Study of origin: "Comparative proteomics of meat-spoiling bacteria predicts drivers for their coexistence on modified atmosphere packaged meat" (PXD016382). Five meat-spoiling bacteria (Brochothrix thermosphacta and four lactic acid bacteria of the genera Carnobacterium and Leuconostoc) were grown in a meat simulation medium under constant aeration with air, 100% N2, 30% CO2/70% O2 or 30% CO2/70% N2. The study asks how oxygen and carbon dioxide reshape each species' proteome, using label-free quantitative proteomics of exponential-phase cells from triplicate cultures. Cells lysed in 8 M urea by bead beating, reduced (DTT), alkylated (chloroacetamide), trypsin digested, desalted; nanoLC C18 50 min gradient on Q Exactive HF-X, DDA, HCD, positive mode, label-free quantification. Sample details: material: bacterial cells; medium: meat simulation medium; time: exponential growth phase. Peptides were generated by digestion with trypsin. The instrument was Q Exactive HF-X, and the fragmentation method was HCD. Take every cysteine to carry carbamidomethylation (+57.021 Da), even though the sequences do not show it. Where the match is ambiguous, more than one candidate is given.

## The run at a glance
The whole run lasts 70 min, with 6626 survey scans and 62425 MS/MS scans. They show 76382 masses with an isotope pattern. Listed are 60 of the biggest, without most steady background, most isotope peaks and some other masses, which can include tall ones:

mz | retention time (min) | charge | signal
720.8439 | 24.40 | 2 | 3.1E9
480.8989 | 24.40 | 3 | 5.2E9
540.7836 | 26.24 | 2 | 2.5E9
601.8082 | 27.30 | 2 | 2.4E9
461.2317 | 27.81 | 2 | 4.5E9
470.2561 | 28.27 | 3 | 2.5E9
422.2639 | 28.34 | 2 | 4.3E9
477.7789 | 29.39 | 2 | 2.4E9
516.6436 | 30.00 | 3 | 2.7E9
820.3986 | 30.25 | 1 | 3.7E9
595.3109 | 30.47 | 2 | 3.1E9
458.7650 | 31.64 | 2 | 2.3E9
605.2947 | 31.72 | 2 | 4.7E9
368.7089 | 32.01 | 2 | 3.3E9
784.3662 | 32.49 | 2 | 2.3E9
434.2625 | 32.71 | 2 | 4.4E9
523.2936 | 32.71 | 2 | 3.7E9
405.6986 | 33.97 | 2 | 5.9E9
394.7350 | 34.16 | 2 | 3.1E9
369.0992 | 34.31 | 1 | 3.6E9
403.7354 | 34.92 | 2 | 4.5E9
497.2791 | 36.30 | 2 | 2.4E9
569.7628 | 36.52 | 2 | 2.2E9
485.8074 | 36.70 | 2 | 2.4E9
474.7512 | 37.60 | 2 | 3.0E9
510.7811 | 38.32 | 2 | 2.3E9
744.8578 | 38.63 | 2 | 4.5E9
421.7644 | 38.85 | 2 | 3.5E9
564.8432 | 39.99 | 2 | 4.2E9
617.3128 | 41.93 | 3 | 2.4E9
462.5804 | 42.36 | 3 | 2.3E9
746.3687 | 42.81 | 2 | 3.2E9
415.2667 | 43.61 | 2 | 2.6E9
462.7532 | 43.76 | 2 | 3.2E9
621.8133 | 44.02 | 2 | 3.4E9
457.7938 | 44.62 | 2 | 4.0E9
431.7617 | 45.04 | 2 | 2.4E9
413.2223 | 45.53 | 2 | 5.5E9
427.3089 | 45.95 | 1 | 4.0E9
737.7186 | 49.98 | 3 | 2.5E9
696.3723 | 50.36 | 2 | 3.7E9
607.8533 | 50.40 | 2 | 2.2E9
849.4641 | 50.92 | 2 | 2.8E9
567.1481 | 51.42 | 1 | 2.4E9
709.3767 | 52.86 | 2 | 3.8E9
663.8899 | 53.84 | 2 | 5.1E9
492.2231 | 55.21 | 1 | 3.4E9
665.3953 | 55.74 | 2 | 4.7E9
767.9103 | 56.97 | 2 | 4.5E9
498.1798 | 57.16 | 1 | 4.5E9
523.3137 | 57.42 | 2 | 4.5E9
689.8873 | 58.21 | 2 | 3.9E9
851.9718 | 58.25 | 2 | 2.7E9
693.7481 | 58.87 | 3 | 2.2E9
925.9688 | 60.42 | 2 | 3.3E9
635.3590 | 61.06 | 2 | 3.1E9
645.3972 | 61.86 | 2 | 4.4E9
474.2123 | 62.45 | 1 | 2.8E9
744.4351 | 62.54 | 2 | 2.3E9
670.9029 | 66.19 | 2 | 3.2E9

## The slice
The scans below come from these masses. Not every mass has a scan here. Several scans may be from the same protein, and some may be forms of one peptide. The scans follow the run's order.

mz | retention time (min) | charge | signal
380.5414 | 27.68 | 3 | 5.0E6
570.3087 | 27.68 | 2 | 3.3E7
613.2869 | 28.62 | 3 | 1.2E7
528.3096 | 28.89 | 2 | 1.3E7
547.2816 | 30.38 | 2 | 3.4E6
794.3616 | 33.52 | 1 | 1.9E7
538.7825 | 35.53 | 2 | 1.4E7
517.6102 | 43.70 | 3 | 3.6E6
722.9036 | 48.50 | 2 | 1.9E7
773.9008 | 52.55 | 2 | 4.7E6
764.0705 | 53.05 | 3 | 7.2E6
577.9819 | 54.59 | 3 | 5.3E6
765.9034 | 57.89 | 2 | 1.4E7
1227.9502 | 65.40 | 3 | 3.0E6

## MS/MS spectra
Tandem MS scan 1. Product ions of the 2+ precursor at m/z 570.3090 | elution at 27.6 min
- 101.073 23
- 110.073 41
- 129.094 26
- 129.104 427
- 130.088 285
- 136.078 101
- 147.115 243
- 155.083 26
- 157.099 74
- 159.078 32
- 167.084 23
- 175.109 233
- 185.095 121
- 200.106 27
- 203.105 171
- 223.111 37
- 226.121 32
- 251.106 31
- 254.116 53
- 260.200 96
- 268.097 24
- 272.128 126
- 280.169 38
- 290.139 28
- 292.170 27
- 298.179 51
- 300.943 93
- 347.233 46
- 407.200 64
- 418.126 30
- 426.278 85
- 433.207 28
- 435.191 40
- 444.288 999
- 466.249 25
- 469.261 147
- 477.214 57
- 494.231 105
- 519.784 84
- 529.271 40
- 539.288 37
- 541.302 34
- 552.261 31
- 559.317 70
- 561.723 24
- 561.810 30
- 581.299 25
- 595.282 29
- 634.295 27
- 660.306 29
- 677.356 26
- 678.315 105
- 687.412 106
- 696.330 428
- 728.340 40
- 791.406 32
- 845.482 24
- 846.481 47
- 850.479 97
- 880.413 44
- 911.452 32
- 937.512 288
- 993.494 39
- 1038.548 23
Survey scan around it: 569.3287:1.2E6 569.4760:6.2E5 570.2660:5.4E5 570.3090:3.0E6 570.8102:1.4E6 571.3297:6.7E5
Rank 1: TTSYKDPSLK - high, 99%
From: Putative ribose-phosphate pyrophosphokinase (prs, A0AAW9K5U8)
Explained peaks:
- 101.073 23 [?]
- 110.073 41 [?]
- 129.094 26 [?]
- 129.104 427 [y1-H2O]
- 130.088 285 [y1-NH3]
- 136.078 101 [immonium Y]
- 147.115 243 [y1]
- 155.083 26 [?]
- 157.099 74 [?]
- 159.078 32 [?]
- 167.084 23 [?]
- 175.109 233 [a2]
- 185.095 121 [b2-H2O]
- 200.106 27 [?]
- 203.105 171 [b2]
- 223.111 37 [int SY-CO]
- 226.121 32 [?]
- 251.106 31 [int SY]
- 254.116 53 [?]
- 260.200 96 [y2]
- 268.097 24 [?]
- 272.128 126 [b3-H2O]
- 280.169 38 [int PSL-H2O]
- 290.139 28 [b3]
- 292.170 27 [int YK]
- 298.179 51 [int PSL]
- 300.943 93 [?]
- 347.233 46 [y3]
- 407.200 64 [int YKD]
- 418.126 30 [?]
- 426.278 85 [y4-H2O]
- 433.207 28 [?]
- 435.191 40 [b4-H2O]
- 444.288 999 [y4]
- 466.249 25 [?]
- 469.261 147 [y8^2]
- 477.214 57 [?]
- 494.231 105 [int SYKD]
- 519.784 84 [y9^2]
- 529.271 40 [?]
- 539.288 37 [?]
- 541.302 34 [y5-H2O]
- 552.261 31 [?]
- 559.317 70 [y5]
- 561.723 24 [?]
- 561.810 30 [?]
- 581.299 25 [b5]
- 595.282 29 [?]
- 634.295 27 [?]
- 660.306 29 [?]
- 677.356 26 [?]
- 678.315 105 [b6-H2O]
- 687.412 106 [y6]
- 696.330 428 [b6]
- 728.340 40 [?]
- 791.406 32 [?]
- 845.482 24 [?]
- 846.481 47 [?]
- 850.479 97 [y7]
- 880.413 44 [b8]
- 911.452 32 [?]
- 937.512 288 [y8]
- 993.494 39 [b9]
- 1038.548 23 [?]

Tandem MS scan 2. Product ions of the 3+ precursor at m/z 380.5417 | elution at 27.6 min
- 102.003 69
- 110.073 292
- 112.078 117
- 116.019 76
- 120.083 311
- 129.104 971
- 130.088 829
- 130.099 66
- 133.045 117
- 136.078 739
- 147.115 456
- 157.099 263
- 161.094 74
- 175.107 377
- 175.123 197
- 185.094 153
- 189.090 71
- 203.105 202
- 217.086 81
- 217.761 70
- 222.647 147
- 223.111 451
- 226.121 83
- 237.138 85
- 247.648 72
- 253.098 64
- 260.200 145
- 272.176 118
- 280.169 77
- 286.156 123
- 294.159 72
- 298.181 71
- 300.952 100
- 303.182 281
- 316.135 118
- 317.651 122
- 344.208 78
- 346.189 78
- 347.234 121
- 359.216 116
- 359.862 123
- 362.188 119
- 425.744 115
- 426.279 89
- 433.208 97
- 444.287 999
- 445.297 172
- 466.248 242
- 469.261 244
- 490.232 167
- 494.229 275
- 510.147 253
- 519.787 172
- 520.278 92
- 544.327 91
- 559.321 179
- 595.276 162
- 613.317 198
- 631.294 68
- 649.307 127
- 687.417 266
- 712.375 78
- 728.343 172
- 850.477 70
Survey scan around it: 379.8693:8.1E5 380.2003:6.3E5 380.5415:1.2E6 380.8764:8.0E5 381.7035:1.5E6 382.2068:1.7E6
The same neutral mass as scan 1, at another charge and at about the same time. Recurring here: scan 1's y2, y3, y4, y5, y6, y7, y8^2 and y9^2.
Rank 1: TTSYKDPSLK - high, 99%
From: Putative ribose-phosphate pyrophosphokinase (prs, A0AAW9K5U8)
Explained peaks:
- 102.003 69 [?]
- 110.073 292 [?]
- 112.078 117 [?]
- 116.019 76 [?]
- 120.083 311 [?]
- 129.104 971 [y1-H2O]
- 130.088 829 [y1-NH3]
- 130.099 66 [?]
- 133.045 117 [?]
- 136.078 739 [immonium Y]
- 147.115 456 [y1]
- 157.099 263 [?]
- 161.094 74 [int TS-CO]
- 175.107 377 [a2]
- 175.123 197 [?]
- 185.094 153 [b2-H2O]
- 189.090 71 [int TS]
- 203.105 202 [b2]
- 217.086 81 [?]
- 217.761 70 [?]
- 222.647 147 [y4^2]
- 223.111 451 [?]
- 226.121 83 [?]
- 237.138 85 [?]
- 247.648 72 [?]
- 253.098 64 [?]
- 260.200 145 [y2]
- 272.176 118 [?]
- 280.169 77 [int PSL-H2O]
- 286.156 123 [?]
- 294.159 72 [?]
- 298.181 71 [int PSL]
- 300.952 100 [?]
- 303.182 281 [?]
- 316.135 118 [?]
- 317.651 122 [?]
- 344.208 78 [y6^2]
- 346.189 78 [?]
- 347.234 121 [y3]
- 359.216 116 [?]
- 359.862 123 [?]
- 362.188 119 [?]
- 425.744 115 [y7^2]
- 426.279 89 [y4-H2O]
- 433.208 97 [?]
- 444.287 999 [y4]
- 445.297 172 [?]
- 466.248 242 [?]
- 469.261 244 [y8^2]
- 490.232 167 [?]
- 494.229 275 [int SYKD]
- 510.147 253 [?]
- 519.787 172 [y9^2]
- 520.278 92 [?]
- 544.327 91 [?]
- 559.321 179 [y5]
- 595.276 162 [?]
- 613.317 198 [?]
- 631.294 68 [?]
- 649.307 127 [?]
- 687.417 266 [y6]
- 712.375 78 [?]
- 728.343 172 [?]
- 850.477 70 [y7]

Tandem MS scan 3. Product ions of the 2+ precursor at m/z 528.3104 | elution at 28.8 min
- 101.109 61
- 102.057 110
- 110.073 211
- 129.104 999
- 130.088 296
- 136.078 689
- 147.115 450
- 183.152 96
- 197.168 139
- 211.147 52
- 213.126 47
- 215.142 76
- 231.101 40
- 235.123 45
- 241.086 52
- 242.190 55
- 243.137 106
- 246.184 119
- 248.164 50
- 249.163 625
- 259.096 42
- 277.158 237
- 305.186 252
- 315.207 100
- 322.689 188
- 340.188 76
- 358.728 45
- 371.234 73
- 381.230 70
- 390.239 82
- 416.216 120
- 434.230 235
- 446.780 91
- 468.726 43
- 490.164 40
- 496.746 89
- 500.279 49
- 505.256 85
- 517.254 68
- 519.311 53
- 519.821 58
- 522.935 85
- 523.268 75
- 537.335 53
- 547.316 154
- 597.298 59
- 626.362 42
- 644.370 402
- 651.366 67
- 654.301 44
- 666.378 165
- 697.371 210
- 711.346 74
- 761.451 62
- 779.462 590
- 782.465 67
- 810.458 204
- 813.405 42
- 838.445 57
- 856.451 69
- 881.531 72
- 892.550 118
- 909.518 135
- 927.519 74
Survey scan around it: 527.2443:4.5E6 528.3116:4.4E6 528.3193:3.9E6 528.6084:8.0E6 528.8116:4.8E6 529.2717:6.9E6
Rank 1: YLLERPHK - high, 99%
From: Pur operon repressor (purR, A0AAW9K063)
Explained peaks:
- 101.109 61 [immonium K]
- 102.057 110 [immonium E]
- 110.073 211 [immonium H]
- 129.104 999 [y1-H2O]
- 130.088 296 [y1-NH3]
- 136.078 689 [immonium Y]
- 147.115 450 [y1]
- 183.152 96 [?]
- 197.168 139 [?]
- 211.147 52 [?]
- 213.126 47 [?]
- 215.142 76 [int LE-CO]
- 231.101 40 [?]
- 235.123 45 [int PH]
- 241.086 52 [?]
- 242.190 55 [?]
- 243.137 106 [int LE]
- 246.184 119 [?]
- 248.164 50 [?]
- 249.163 625 [a2]
- 259.096 42 [?]
- 277.158 237 [b2]
- 305.186 252 [?]
- 315.207 100 [?]
- 322.689 188 [?]
- 340.188 76 [?]
- 358.728 45 [?]
- 371.234 73 [?]
- 381.230 70 [y3]
- 390.239 82 [?]
- 416.216 120 [?]
- 434.230 235 [?]
- 446.780 91 [y7^2]
- 468.726 43 [?]
- 490.164 40 [?]
- 496.746 89 [?]
- 500.279 49 [?]
- 505.256 85 [?]
- 517.254 68 [?]
- 519.311 53 [p-H2O^2]
- 519.821 58 [?]
- 522.935 85 [?]
- 523.268 75 [?]
- 537.335 53 [y4]
- 547.316 154 [?]
- 597.298 59 [?]
- 626.362 42 [?]
- 644.370 402 [?]
- 651.366 67 [?]
- 654.301 44 [?]
- 666.378 165 [y5]
- 697.371 210 [?]
- 711.346 74 [?]
- 761.451 62 [y6-H2O]
- 779.462 590 [y6]
- 782.465 67 [?]
- 810.458 204 [?]
- 813.405 42 [?]
- 838.445 57 [?]
- 856.451 69 [?]
- 881.531 72 [?]
- 892.550 118 [y7]
- 909.518 135 [?]
- 927.519 74 [?]

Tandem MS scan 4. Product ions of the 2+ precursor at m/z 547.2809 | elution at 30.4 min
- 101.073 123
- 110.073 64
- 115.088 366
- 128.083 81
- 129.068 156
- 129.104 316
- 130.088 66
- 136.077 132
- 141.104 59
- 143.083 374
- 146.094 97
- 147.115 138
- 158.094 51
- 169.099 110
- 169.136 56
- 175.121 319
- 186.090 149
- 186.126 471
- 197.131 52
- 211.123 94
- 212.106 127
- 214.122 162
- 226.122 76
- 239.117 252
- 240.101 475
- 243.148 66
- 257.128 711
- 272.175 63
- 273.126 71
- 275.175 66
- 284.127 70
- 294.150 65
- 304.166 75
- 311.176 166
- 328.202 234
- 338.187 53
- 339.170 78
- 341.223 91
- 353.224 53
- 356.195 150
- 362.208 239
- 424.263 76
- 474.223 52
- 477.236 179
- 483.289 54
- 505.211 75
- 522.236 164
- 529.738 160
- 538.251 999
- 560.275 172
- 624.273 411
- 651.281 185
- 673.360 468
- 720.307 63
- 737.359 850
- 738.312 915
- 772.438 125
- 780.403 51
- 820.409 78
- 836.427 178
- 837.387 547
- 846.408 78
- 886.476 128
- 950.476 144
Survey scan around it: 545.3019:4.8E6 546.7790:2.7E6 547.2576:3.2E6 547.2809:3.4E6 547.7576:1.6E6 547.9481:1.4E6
Rank 1: AANVLM[Oxidation]DSGAK via the M+1 peak - high, 99%
From: Putative ribose-phosphate pyrophosphokinase (prs, A0AAW9K5U8)
Explained peaks:
- 101.073 123 [int GA-CO]
- 110.073 64 [?]
- 115.088 366 [a2]
- 128.083 81 [?]
- 129.068 156 [int GA]
- 129.104 316 [y1-H2O]
- 130.088 66 [y1-NH3]
- 136.077 132 [?]
- 141.104 59 [?]
- 143.083 374 [b2]
- 146.094 97 [?]
- 147.115 138 [y1]
- 158.094 51 [int AN-CO]
- 169.099 110 [?]
- 169.136 56 [?]
- 175.121 319 [?]
- 186.090 149 [int AN]
- 186.126 471 [int NV-CO]
- 197.131 52 [?]
- 211.123 94 [?]
- 212.106 127 [?]
- 214.122 162 [int NV]
- 226.122 76 [?]
- 239.117 252 [b3-H2O]
- 240.101 475 [b3-NH3]
- 243.148 66 [?]
- 257.128 711 [b3]
- 272.175 63 [?]
- 273.126 71 [?]
- 275.175 66 [y3]
- 284.127 70 [?]
- 294.150 65 [?]
- 304.166 75 [?]
- 311.176 166 [?]
- 328.202 234 [a4]
- 338.187 53 [b4-H2O]
- 339.170 78 [b4-NH3]
- 341.223 91 [?]
- 353.224 53 [?]
- 356.195 150 [b4]
- 362.208 239 [y4]
- 424.263 76 [?]
- 474.223 52 [?]
- 477.236 179 [y5]
- 483.289 54 [?]
- 505.211 75 [?]
- 522.236 164 [?]
- 529.738 160 [?]
- 538.251 999 [?]
- 560.275 172 [y6-CH4SO]
- 624.273 411 [y6]
- 651.281 185 [?]
- 673.360 468 [y7-CH4SO]
- 720.307 63 [?]
- 737.359 850 [y7]
- 738.312 915 [?]
- 772.438 125 [?]
- 780.403 51 [?]
- 820.409 78 [?]
- 836.427 178 [y8]
- 837.387 547 [?]
- 846.408 78 [?]
- 886.476 128 [y9-CH4SO]
- 950.476 144 [y9]

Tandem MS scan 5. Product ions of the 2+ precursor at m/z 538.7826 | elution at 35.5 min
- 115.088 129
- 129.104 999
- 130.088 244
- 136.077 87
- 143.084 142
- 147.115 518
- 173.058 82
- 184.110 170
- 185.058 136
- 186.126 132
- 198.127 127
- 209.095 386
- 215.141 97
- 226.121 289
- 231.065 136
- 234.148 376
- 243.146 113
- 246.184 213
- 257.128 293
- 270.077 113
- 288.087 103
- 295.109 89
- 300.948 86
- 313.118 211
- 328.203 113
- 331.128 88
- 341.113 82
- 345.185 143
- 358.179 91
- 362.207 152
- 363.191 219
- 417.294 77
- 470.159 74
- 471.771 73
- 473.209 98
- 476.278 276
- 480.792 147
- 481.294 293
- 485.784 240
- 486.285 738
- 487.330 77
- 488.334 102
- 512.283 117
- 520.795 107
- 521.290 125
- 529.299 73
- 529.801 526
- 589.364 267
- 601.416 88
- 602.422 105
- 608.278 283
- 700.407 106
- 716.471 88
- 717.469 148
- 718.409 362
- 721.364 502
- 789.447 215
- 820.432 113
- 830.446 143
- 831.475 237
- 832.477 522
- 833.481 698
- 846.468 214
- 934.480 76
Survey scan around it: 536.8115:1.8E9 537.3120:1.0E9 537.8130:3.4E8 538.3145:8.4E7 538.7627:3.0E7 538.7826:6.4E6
Rank 1: AANVLMDSGAK - high, 99%
From: Putative ribose-phosphate pyrophosphokinase (prs, A0AAW9K5U8)
Explained peaks:
- 115.088 129 [a2]
- 129.104 999 [y1-H2O]
- 130.088 244 [y1-NH3]
- 136.077 87 [?]
- 143.084 142 [b2]
- 147.115 518 [y1]
- 173.058 82 [?]
- 184.110 170 [?]
- 185.058 136 [?]
- 186.126 132 [?]
- 198.127 127 [?]
- 209.095 386 [?]
- 215.141 97 [?]
- 226.121 289 [?]
- 231.065 136 [?]
- 234.148 376 [?]
- 243.146 113 [?]
- 246.184 213 [?]
- 257.128 293 [b3]
- 270.077 113 [?]
- 288.087 103 [?]
- 295.109 89 [?]
- 300.948 86 [?]
- 313.118 211 [?]
- 328.203 113 [?]
- 331.128 88 [?]
- 341.113 82 [?]
- 345.185 143 [y4-NH3]
- 358.179 91 [?]
- 362.207 152 [y4]
- 363.191 219 [?]
- 417.294 77 [?]
- 470.159 74 [?]
- 471.771 73 [?]
- 473.209 98 [?]
- 476.278 276 [?]
- 480.792 147 [?]
- 481.294 293 [?]
- 485.784 240 [?]
- 486.285 738 [?]
- 487.330 77 [?]
- 488.334 102 [?]
- 512.283 117 [?]
- 520.795 107 [?]
- 521.290 125 [?]
- 529.299 73 [?]
- 529.801 526 [?]
- 589.364 267 [?]
- 601.416 88 [?]
- 602.422 105 [?]
- 608.278 283 [y6]
- 700.407 106 [?]
- 716.471 88 [?]
- 717.469 148 [?]
- 718.409 362 [?]
- 721.364 502 [y7]
- 789.447 215 [?]
- 820.432 113 [y8]
- 830.446 143 [?]
- 831.475 237 [?]
- 832.477 522 [?]
- 833.481 698 [?]
- 846.468 214 [?]
- 934.480 76 [y9]
Likely co-fragmented peptide: DNGAEIIESK, charge 2, m/z 538.27; its peaks: y2 = 234.148; y3 = 363.191; y4 = 476.278; y5 = 589.364; y6 = 718.409; y7 = 789.447; y8 = 846.468

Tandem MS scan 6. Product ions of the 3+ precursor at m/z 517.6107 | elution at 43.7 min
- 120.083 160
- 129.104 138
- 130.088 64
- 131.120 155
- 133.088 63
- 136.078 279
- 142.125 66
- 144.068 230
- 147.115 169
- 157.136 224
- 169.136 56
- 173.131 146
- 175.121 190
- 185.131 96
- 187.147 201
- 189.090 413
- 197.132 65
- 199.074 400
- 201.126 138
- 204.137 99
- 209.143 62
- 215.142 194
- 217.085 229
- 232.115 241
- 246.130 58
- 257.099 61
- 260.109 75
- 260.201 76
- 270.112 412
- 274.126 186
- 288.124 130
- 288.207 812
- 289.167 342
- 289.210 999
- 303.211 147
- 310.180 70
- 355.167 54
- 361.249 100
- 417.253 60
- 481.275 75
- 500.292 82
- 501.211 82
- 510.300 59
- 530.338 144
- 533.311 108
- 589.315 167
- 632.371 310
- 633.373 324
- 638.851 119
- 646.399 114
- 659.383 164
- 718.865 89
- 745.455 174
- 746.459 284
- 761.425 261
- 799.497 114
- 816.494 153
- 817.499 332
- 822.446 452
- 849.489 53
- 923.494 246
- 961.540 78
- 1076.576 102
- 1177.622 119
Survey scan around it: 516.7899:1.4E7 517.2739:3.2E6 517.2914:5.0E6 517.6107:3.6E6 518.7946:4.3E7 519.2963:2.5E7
Rank 1: ICVTDSIDLTEKR via the M+1 peak - high, 99%
From: Putative ribose-phosphate pyrophosphokinase (prs, A0AAW9K5U8)
Explained peaks:
- 120.083 160 [?]
- 129.104 138 [?]
- 130.088 64 [?]
- 131.120 155 [?]
- 133.088 63 [?]
- 136.078 279 [?]
- 142.125 66 [?]
- 144.068 230 [?]
- 147.115 169 [?]
- 157.136 224 [?]
- 169.136 56 [?]
- 173.131 146 [?]
- 175.121 190 [y1]
- 185.131 96 [?]
- 187.147 201 [?]
- 189.090 413 [?]
- 197.132 65 [?]
- 199.074 400 [?]
- 201.126 138 [?]
- 204.137 99 [?]
- 209.143 62 [?]
- 215.142 194 [?]
- 217.085 229 [?]
- 232.115 241 [?]
- 246.130 58 [a2]
- 257.099 61 [?]
- 260.109 75 [?]
- 260.201 76 [?]
- 270.112 412 [?]
- 274.126 186 [b2]
- 288.124 130 [?]
- 288.207 812 [?]
- 289.167 342 [?]
- 289.210 999 [?]
- 303.211 147 [?]
- 310.180 70 [?]
- 355.167 54 [?]
- 361.249 100 [?]
- 417.253 60 [?]
- 481.275 75 [y8^2]
- 500.292 82 [?]
- 501.211 82 [?]
- 510.300 59 [?]
- 530.338 144 [?]
- 533.311 108 [y4]
- 589.315 167 [y10^2]
- 632.371 310 [?]
- 633.373 324 [?]
- 638.851 119 [y11^2]
- 646.399 114 [y5]
- 659.383 164 [?]
- 718.865 89 [y12^2]
- 745.455 174 [?]
- 746.459 284 [?]
- 761.425 261 [y6]
- 799.497 114 [?]
- 816.494 153 [?]
- 817.499 332 [?]
- 822.446 452 [?]
- 849.489 53 [?]
- 923.494 246 [?]
- 961.540 78 [y8]
- 1076.576 102 [y9]
- 1177.622 119 [y10]

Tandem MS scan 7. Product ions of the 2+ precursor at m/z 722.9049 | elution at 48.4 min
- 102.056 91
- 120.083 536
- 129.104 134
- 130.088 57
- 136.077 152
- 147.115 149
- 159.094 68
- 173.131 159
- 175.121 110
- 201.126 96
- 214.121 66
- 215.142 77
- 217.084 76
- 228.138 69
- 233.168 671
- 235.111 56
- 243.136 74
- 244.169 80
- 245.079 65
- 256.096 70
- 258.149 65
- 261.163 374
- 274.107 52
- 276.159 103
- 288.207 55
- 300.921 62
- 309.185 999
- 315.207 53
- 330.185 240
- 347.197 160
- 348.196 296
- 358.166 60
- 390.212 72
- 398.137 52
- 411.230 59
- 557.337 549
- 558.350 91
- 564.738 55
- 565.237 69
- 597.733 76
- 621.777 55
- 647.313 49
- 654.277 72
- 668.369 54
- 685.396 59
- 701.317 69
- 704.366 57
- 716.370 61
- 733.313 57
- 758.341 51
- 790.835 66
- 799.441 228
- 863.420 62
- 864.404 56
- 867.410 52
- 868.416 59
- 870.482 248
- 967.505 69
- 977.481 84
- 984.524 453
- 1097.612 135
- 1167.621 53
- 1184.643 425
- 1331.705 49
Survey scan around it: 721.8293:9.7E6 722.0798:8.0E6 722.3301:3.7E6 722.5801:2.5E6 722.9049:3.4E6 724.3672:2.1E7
Rank 1: IFSLNANQPLAEK - high, 99%
From: Putative ribose-phosphate pyrophosphokinase (prs, A0AAW9K5U8)
Explained peaks:
- 102.056 91 [immonium E]
- 120.083 536 [immonium F]
- 129.104 134 [y1-H2O]
- 130.088 57 [y1-NH3]
- 136.077 152 [?]
- 147.115 149 [y1]
- 159.094 68 [?]
- 173.131 159 [int SL-CO]
- 175.121 110 [?]
- 201.126 96 [int SL]
- 214.121 66 [?]
- 215.142 77 [?]
- 217.084 76 [?]
- 228.138 69 [int LN]
- 233.168 671 [a2]
- 235.111 56 [int FS]
- 243.136 74 [?]
- 244.169 80 [?]
- 245.079 65 [?]
- 256.096 70 [?]
- 258.149 65 [y2-H2O]
- 261.163 374 [b2]
- 274.107 52 [?]
- 276.159 103 [y2]
- 288.207 55 [?]
- 300.921 62 [?]
- 309.185 999 [?]
- 315.207 53 [?]
- 330.185 240 [b3-H2O]
- 347.197 160 [y3]
- 348.196 296 [b3]
- 358.166 60 [?]
- 390.212 72 [?]
- 398.137 52 [?]
- 411.230 59 [int PLAE]
- 557.337 549 [y5]
- 558.350 91 [?]
- 564.738 55 [?]
- 565.237 69 [?]
- 597.733 76 [?]
- 621.777 55 [?]
- 647.313 49 [?]
- 654.277 72 [?]
- 668.369 54 [y6-NH3]
- 685.396 59 [y6]
- 701.317 69 [?]
- 704.366 57 [?]
- 716.370 61 [?]
- 733.313 57 [?]
- 758.341 51 [?]
- 790.835 66 [?]
- 799.441 228 [y7]
- 863.420 62 [?]
- 864.404 56 [?]
- 867.410 52 [?]
- 868.416 59 [?]
- 870.482 248 [y8]
- 967.505 69 [b9-H2O]
- 977.481 84 [?]
- 984.524 453 [y9]
- 1097.612 135 [y10]
- 1167.621 53 [y11-NH3]
- 1184.643 425 [y11]
- 1331.705 49 [y12]

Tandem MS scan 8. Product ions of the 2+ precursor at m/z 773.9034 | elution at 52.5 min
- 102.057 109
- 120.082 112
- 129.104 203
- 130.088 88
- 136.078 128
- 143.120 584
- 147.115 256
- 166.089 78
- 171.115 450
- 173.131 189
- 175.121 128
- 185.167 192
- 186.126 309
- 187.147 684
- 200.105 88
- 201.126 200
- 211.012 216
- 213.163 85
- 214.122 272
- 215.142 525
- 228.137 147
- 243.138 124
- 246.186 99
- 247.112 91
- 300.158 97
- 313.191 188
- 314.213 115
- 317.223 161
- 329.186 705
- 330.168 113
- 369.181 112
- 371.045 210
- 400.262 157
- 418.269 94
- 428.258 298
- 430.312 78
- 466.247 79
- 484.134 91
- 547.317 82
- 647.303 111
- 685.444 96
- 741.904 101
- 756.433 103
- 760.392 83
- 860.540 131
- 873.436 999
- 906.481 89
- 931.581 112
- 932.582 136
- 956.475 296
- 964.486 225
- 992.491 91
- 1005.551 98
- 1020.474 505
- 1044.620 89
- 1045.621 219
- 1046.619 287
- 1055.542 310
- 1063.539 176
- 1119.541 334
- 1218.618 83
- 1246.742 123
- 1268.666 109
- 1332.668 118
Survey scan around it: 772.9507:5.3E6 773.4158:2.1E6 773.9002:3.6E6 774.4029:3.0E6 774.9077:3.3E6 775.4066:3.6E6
Rank 1: TINVVM[Oxidation]PYFGYAR - high, 99%
From: Putative ribose-phosphate pyrophosphokinase (prs, A0AAW9K5U8)
Explained peaks:
- 102.057 109 [?]
- 120.082 112 [immonium F]
- 129.104 203 [?]
- 130.088 88 [?]
- 136.078 128 [immonium Y]
- 143.120 584 [?]
- 147.115 256 [?]
- 166.089 78 [?]
- 171.115 450 [?]
- 173.131 189 [?]
- 175.121 128 [y1]
- 185.167 192 [?]
- 186.126 309 [?]
- 187.147 684 [a2]
- 200.105 88 [?]
- 201.126 200 [?]
- 211.012 216 [?]
- 213.163 85 [?]
- 214.122 272 [?]
- 215.142 525 [b2]
- 228.137 147 [?]
- 243.138 124 [?]
- 246.186 99 [?]
- 247.112 91 [?]
- 300.158 97 [?]
- 313.191 188 [int NVV]
- 314.213 115 [?]
- 317.223 161 [?]
- 329.186 705 [b3]
- 330.168 113 [?]
- 369.181 112 [?]
- 371.045 210 [?]
- 400.262 157 [a4]
- 418.269 94 [?]
- 428.258 298 [b4]
- 430.312 78 [?]
- 466.247 79 [y4]
- 484.134 91 [?]
- 547.317 82 [?]
- 647.303 111 [?]
- 685.444 96 [?]
- 741.904 101 [p-CH4SO^2]
- 756.433 103 [?]
- 760.392 83 [?]
- 860.540 131 [?]
- 873.436 999 [y7]
- 906.481 89 [?]
- 931.581 112 [?]
- 932.582 136 [?]
- 956.475 296 [y8-CH4SO]
- 964.486 225 [?]
- 992.491 91 [?]
- 1005.551 98 [?]
- 1020.474 505 [y8]
- 1044.620 89 [?]
- 1045.621 219 [?]
- 1046.619 287 [?]
- 1055.542 310 [y9-CH4SO]
- 1063.539 176 [b9-H2O]
- 1119.541 334 [y9]
- 1218.618 83 [y10]
- 1246.742 123 [?]
- 1268.666 109 [y11-CH4SO]
- 1332.668 118 [y11]

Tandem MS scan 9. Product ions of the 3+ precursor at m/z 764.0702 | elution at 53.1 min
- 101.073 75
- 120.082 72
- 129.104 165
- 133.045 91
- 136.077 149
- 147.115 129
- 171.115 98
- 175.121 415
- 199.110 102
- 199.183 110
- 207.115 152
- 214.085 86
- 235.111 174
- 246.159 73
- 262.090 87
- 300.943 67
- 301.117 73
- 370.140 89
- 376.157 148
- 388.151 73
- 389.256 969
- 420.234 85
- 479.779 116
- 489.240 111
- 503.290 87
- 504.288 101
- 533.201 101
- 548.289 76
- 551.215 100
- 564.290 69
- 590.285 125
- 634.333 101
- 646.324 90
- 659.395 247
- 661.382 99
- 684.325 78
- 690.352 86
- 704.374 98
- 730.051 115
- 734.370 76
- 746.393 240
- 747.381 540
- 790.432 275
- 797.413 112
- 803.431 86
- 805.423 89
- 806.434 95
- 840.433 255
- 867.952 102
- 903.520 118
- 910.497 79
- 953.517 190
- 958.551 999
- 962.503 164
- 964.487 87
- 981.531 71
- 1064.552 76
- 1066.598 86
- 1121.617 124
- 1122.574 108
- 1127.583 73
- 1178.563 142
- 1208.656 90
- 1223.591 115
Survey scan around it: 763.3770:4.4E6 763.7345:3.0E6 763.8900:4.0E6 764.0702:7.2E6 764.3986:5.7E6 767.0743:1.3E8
Rank 1: TPENLEIITCSQLMGEGIKR via the M+1 peak - fairly high, 90%
From: Putative ribose-phosphate pyrophosphokinase (prs, A0AAW9K5U8)
Explained peaks:
- 101.073 75 [immonium Q]
- 120.082 72 [?]
- 129.104 165 [?]
- 133.045 91 [immonium C(cam)]
- 136.077 149 [?]
- 147.115 129 [?]
- 171.115 98 [a2]
- 175.121 415 [y1]
- 199.110 102 [b2]
- 199.183 110 [?]
- 207.115 152 [?]
- 214.085 86 [?]
- 235.111 174 [?]
- 246.159 73 [?]
- 262.090 87 [?]
- 300.943 67 [?]
- 301.117 73 [?]
- 370.140 89 [?]
- 376.157 148 [?]
- 388.151 73 [?]
- 389.256 969 [?]
- 420.234 85 [?]
- 479.779 116 [?]
- 489.240 111 [?]
- 503.290 87 [?]
- 504.288 101 [?]
- 533.201 101 [?]
- 548.289 76 [?]
- 551.215 100 [?]
- 564.290 69 [?]
- 590.285 125 [?]
- 634.333 101 [?]
- 646.324 90 [?]
- 659.395 247 [y6]
- 661.382 99 [?]
- 684.325 78 [b6]
- 690.352 86 [y12^2]
- 704.374 98 [?]
- 730.051 115 [y19^3]
- 734.370 76 [?]
- 746.393 240 [?]
- 747.381 540 [?]
- 790.432 275 [y7]
- 797.413 112 [b7]
- 803.431 86 [y14^2]
- 805.423 89 [?]
- 806.434 95 [?]
- 840.433 255 [?]
- 867.952 102 [y15^2]
- 903.520 118 [y8]
- 910.497 79 [b8]
- 953.517 190 [?]
- 958.551 999 [?]
- 962.503 164 [?]
- 964.487 87 [?]
- 981.531 71 [y17^2]
- 1064.552 76 [?]
- 1066.598 86 [?]
- 1121.617 124 [?]
- 1122.574 108 [?]
- 1127.583 73 [?]
- 1178.563 142 [?]
- 1208.656 90 [?]
- 1223.591 115 [?]

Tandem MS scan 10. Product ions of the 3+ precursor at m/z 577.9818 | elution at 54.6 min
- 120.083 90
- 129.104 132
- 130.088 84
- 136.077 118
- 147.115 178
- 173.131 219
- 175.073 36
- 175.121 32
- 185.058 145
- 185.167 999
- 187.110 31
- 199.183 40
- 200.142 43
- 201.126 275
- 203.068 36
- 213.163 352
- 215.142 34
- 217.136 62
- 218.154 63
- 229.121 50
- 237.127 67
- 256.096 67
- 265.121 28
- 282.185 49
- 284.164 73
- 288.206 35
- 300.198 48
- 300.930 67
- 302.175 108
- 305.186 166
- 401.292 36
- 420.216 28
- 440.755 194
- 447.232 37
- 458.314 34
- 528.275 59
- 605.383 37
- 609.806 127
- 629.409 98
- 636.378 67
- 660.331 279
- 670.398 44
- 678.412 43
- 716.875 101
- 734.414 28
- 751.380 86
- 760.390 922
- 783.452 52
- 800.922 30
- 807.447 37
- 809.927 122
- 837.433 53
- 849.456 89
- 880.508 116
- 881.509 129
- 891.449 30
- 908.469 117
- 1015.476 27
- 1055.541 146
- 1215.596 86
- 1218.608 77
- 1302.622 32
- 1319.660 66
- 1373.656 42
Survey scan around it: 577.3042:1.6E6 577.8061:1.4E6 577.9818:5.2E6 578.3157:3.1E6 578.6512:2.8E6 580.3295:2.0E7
Rank 1: LVSLTYFANRFDSAK - high, 99%
From: Pur operon repressor (purR, A0AAW9K063)
Explained peaks:
- 120.083 90 [immonium F]
- 129.104 132 [y1-H2O]
- 130.088 84 [y1-NH3]
- 136.077 118 [immonium Y]
- 147.115 178 [y1]
- 173.131 219 [?]
- 175.073 36 [int DS-CO]
- 175.121 32 [?]
- 185.058 145 [int DS-H2O]
- 185.167 999 [a2]
- 187.110 31 [int VS]
- 199.183 40 [?]
- 200.142 43 [y2-H2O]
- 201.126 275 [y2-NH3]
- 203.068 36 [int DS]
- 213.163 352 [b2]
- 215.142 34 [int LT]
- 217.136 62 [?]
- 218.154 63 [y2]
- 229.121 50 [?]
- 237.127 67 [int TY-CO]
- 256.096 67 [?]
- 265.121 28 [int TY]
- 282.185 49 [b3-H2O]
- 284.164 73 [int SLT-H2O]
- 288.206 35 [?]
- 300.198 48 [b3]
- 300.930 67 [?]
- 302.175 108 [int SLT]
- 305.186 166 [y3]
- 401.292 36 [?]
- 420.216 28 [y4]
- 440.755 194 [?]
- 447.232 37 [?]
- 458.314 34 [?]
- 528.275 59 [y9^2]
- 605.383 37 [?]
- 609.806 127 [y10^2]
- 629.409 98 [?]
- 636.378 67 [?]
- 660.331 279 [y11^2]
- 670.398 44 [?]
- 678.412 43 [?]
- 716.875 101 [y12^2]
- 734.414 28 [?]
- 751.380 86 [y13-H2O^2]
- 760.390 922 [y13^2]
- 783.452 52 [?]
- 800.922 30 [y14-H2O^2]
- 807.447 37 [?]
- 809.927 122 [y14^2]
- 837.433 53 [y7]
- 849.456 89 [?]
- 880.508 116 [?]
- 881.509 129 [?]
- 891.449 30 [y8-NH3]
- 908.469 117 [y8]
- 1015.476 27 [?]
- 1055.541 146 [y9]
- 1215.596 86 [?]
- 1218.608 77 [y10]
- 1302.622 32 [y11-NH3]
- 1319.660 66 [y11]
- 1373.656 42 [?]

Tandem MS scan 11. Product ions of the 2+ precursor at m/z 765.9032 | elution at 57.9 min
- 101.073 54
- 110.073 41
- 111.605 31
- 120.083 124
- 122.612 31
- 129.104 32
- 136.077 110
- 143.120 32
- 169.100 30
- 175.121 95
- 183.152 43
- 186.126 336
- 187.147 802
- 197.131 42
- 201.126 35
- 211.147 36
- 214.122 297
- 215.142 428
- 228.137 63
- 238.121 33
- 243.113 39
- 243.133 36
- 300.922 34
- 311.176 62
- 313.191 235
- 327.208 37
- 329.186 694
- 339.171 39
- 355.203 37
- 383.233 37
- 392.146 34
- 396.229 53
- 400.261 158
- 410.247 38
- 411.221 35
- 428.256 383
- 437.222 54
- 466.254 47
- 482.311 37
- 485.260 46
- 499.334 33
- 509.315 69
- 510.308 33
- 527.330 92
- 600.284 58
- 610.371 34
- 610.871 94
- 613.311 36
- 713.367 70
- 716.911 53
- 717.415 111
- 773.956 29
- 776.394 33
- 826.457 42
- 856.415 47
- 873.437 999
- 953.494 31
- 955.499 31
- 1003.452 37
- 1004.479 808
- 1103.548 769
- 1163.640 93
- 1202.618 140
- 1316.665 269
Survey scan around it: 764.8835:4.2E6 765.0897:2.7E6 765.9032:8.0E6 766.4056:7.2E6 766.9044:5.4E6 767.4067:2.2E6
Relative to scan 8, this peptide measures about 16.00 Da lighter. Shared peaks include scan 8's b2, b3, b4, y1 and y7. Moved by the same mass: that scan's y8 to 1004.479, y9 to 1103.548, y10 to 1202.618, y11 to 1316.665.
Rank 1: TINVVMPYFGYAR - high, 99%
From: Putative ribose-phosphate pyrophosphokinase (prs, A0AAW9K5U8)
Explained peaks:
- 101.073 54 [?]
- 110.073 41 [?]
- 111.605 31 [?]
- 120.083 124 [immonium F]
- 122.612 31 [?]
- 129.104 32 [?]
- 136.077 110 [immonium Y]
- 143.120 32 [?]
- 169.100 30 [?]
- 175.121 95 [y1]
- 183.152 43 [?]
- 186.126 336 [int NV-CO]
- 187.147 802 [a2]
- 197.131 42 [b2-H2O]
- 201.126 35 [?]
- 211.147 36 [?]
- 214.122 297 [int NV]
- 215.142 428 [b2]
- 228.137 63 [int IN]
- 238.121 33 [?]
- 243.113 39 [?]
- 243.133 36 [?]
- 300.922 34 [?]
- 311.176 62 [b3-H2O]
- 313.191 235 [int NVV]
- 327.208 37 [int INV]
- 329.186 694 [b3]
- 339.171 39 [?]
- 355.203 37 [?]
- 383.233 37 [?]
- 392.146 34 [?]
- 396.229 53 [?]
- 400.261 158 [a4]
- 410.247 38 [b4-H2O]
- 411.221 35 [?]
- 428.256 383 [b4]
- 437.222 54 [y7^2]
- 466.254 47 [?]
- 482.311 37 [?]
- 485.260 46 [?]
- 499.334 33 [a5]
- 509.315 69 [b5-H2O]
- 510.308 33 [?]
- 527.330 92 [b5]
- 600.284 58 [?]
- 610.371 34 [?]
- 610.871 94 [?]
- 613.311 36 [y5]
- 713.367 70 [?]
- 716.911 53 [?]
- 717.415 111 [?]
- 773.956 29 [?]
- 776.394 33 [?]
- 826.457 42 [?]
- 856.415 47 [y7-NH3]
- 873.437 999 [y7]
- 953.494 31 [?]
- 955.499 31 [?]
- 1003.452 37 [?]
- 1004.479 808 [y8]
- 1103.548 769 [y9]
- 1163.640 93 [?]
- 1202.618 140 [y10]
- 1316.665 269 [y11]

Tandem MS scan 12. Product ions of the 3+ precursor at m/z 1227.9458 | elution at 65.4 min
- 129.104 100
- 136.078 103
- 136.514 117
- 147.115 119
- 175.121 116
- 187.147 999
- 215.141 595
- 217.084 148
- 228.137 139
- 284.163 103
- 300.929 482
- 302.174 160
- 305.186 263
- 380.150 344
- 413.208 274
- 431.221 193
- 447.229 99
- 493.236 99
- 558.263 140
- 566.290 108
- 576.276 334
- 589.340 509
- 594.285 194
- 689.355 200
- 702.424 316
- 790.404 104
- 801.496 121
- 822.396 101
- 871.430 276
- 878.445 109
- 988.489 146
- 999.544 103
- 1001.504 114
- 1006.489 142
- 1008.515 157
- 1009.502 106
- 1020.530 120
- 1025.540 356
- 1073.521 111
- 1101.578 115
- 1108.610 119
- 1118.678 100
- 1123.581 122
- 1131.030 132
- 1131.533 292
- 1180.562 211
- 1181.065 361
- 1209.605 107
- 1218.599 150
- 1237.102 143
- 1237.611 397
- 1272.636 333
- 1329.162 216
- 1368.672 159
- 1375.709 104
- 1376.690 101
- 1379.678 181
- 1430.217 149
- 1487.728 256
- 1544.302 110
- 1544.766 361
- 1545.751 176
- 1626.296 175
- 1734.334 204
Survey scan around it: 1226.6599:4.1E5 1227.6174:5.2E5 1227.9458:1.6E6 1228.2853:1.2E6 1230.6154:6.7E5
Rank 1: TLSEYLDTTLAIVDQHVDENGEESGYVIGNITGK via the M+1 peak - high, 98%
From: Putative ribose-phosphate pyrophosphokinase (prs, A0AAW9K5U8)
Explained peaks:
- 129.104 100 [y1-H2O]
- 136.078 103 [immonium Y]
- 136.514 117 [?]
- 147.115 119 [y1]
- 175.121 116 [?]
- 187.147 999 [a2]
- 215.141 595 [b2]
- 217.084 148 [int SE]
- 228.137 139 [int NI]
- 284.163 103 [b3-H2O]
- 300.929 482 [?]
- 302.174 160 [b3]
- 305.186 263 [y3]
- 380.150 344 [int SEY]
- 413.208 274 [b4-H2O]
- 431.221 193 [b4]
- 447.229 99 [?]
- 493.236 99 [int LSEY]
- 558.263 140 [?]
- 566.290 108 [a5]
- 576.276 334 [b5-H2O]
- 589.340 509 [y6]
- 594.285 194 [b5]
- 689.355 200 [b6-H2O]
- 702.424 316 [y7]
- 790.404 104 [?]
- 801.496 121 [y8]
- 822.396 101 [b7]
- 871.430 276 [?]
- 878.445 109 [?]
- 988.489 146 [?]
- 999.544 103 [?]
- 1001.504 114 [?]
- 1006.489 142 [b9-H2O]
- 1008.515 157 [?]
- 1009.502 106 [y19^2]
- 1020.530 120 [?]
- 1025.540 356 [?]
- 1073.521 111 [y20^2]
- 1101.578 115 [?]
- 1108.610 119 [y11]
- 1118.678 100 [?]
- 1123.581 122 [?]
- 1131.030 132 [y21^2]
- 1131.533 292 [y21^2 isotope]
- 1180.562 211 [y22^2]
- 1181.065 361 [y22^2 isotope]
- 1209.605 107 [?]
- 1218.599 150 [?]
- 1237.102 143 [y23^2]
- 1237.611 397 [y23^2 isotope]
- 1272.636 333 [y24^2]
- 1329.162 216 [y25^2]
- 1368.672 159 [?]
- 1375.709 104 [?]
- 1376.690 101 [?]
- 1379.678 181 [y26^2]
- 1430.217 149 [y27^2]
- 1487.728 256 [y28^2]
- 1544.302 110 [y29^2]
- 1544.766 361 [?]
- 1545.751 176 [?]
- 1626.296 175 [?]
- 1734.334 204 [?]

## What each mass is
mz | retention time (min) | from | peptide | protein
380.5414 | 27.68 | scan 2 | TTSYKDPSLK | prs
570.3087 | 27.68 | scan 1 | TTSYKDPSLK | prs
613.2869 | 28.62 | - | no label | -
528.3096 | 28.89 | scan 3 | YLLERPHK | purR
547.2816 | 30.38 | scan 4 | AANVLM[Oxidation]DSGAK via the M+1 peak | prs
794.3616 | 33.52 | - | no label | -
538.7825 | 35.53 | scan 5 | AANVLMDSGAK | prs
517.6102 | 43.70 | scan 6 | ICVTDSIDLTEKR via the M+1 peak | prs
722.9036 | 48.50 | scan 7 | IFSLNANQPLAEK | prs
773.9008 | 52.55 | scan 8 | TINVVM[Oxidation]PYFGYAR | prs
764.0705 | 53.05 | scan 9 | TPENLEIITCSQLMGEGIKR via the M+1 peak | prs
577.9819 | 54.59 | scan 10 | LVSLTYFANRFDSAK | purR
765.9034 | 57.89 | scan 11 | TINVVMPYFGYAR | prs
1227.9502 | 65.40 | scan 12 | TLSEYLDTTLAIVDQHVDENGEESGYVIGNITGK via the M+1 peak | prs

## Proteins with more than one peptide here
- Scans 1, 2, 4, 5, 6, 7, 8, 9, 11 and 12: 7 peptides of Putative ribose-phosphate pyrophosphokinase (prs, A0AAW9K5U8). These scans cover residues 2-24, 90-102, 186-219, 237-247 and 274-306 of its 319 residues.
- Scans 3 and 10: 2 peptides of Pur operon repressor (purR, A0AAW9K063). These scans cover residues 15-37 of its 273 residues.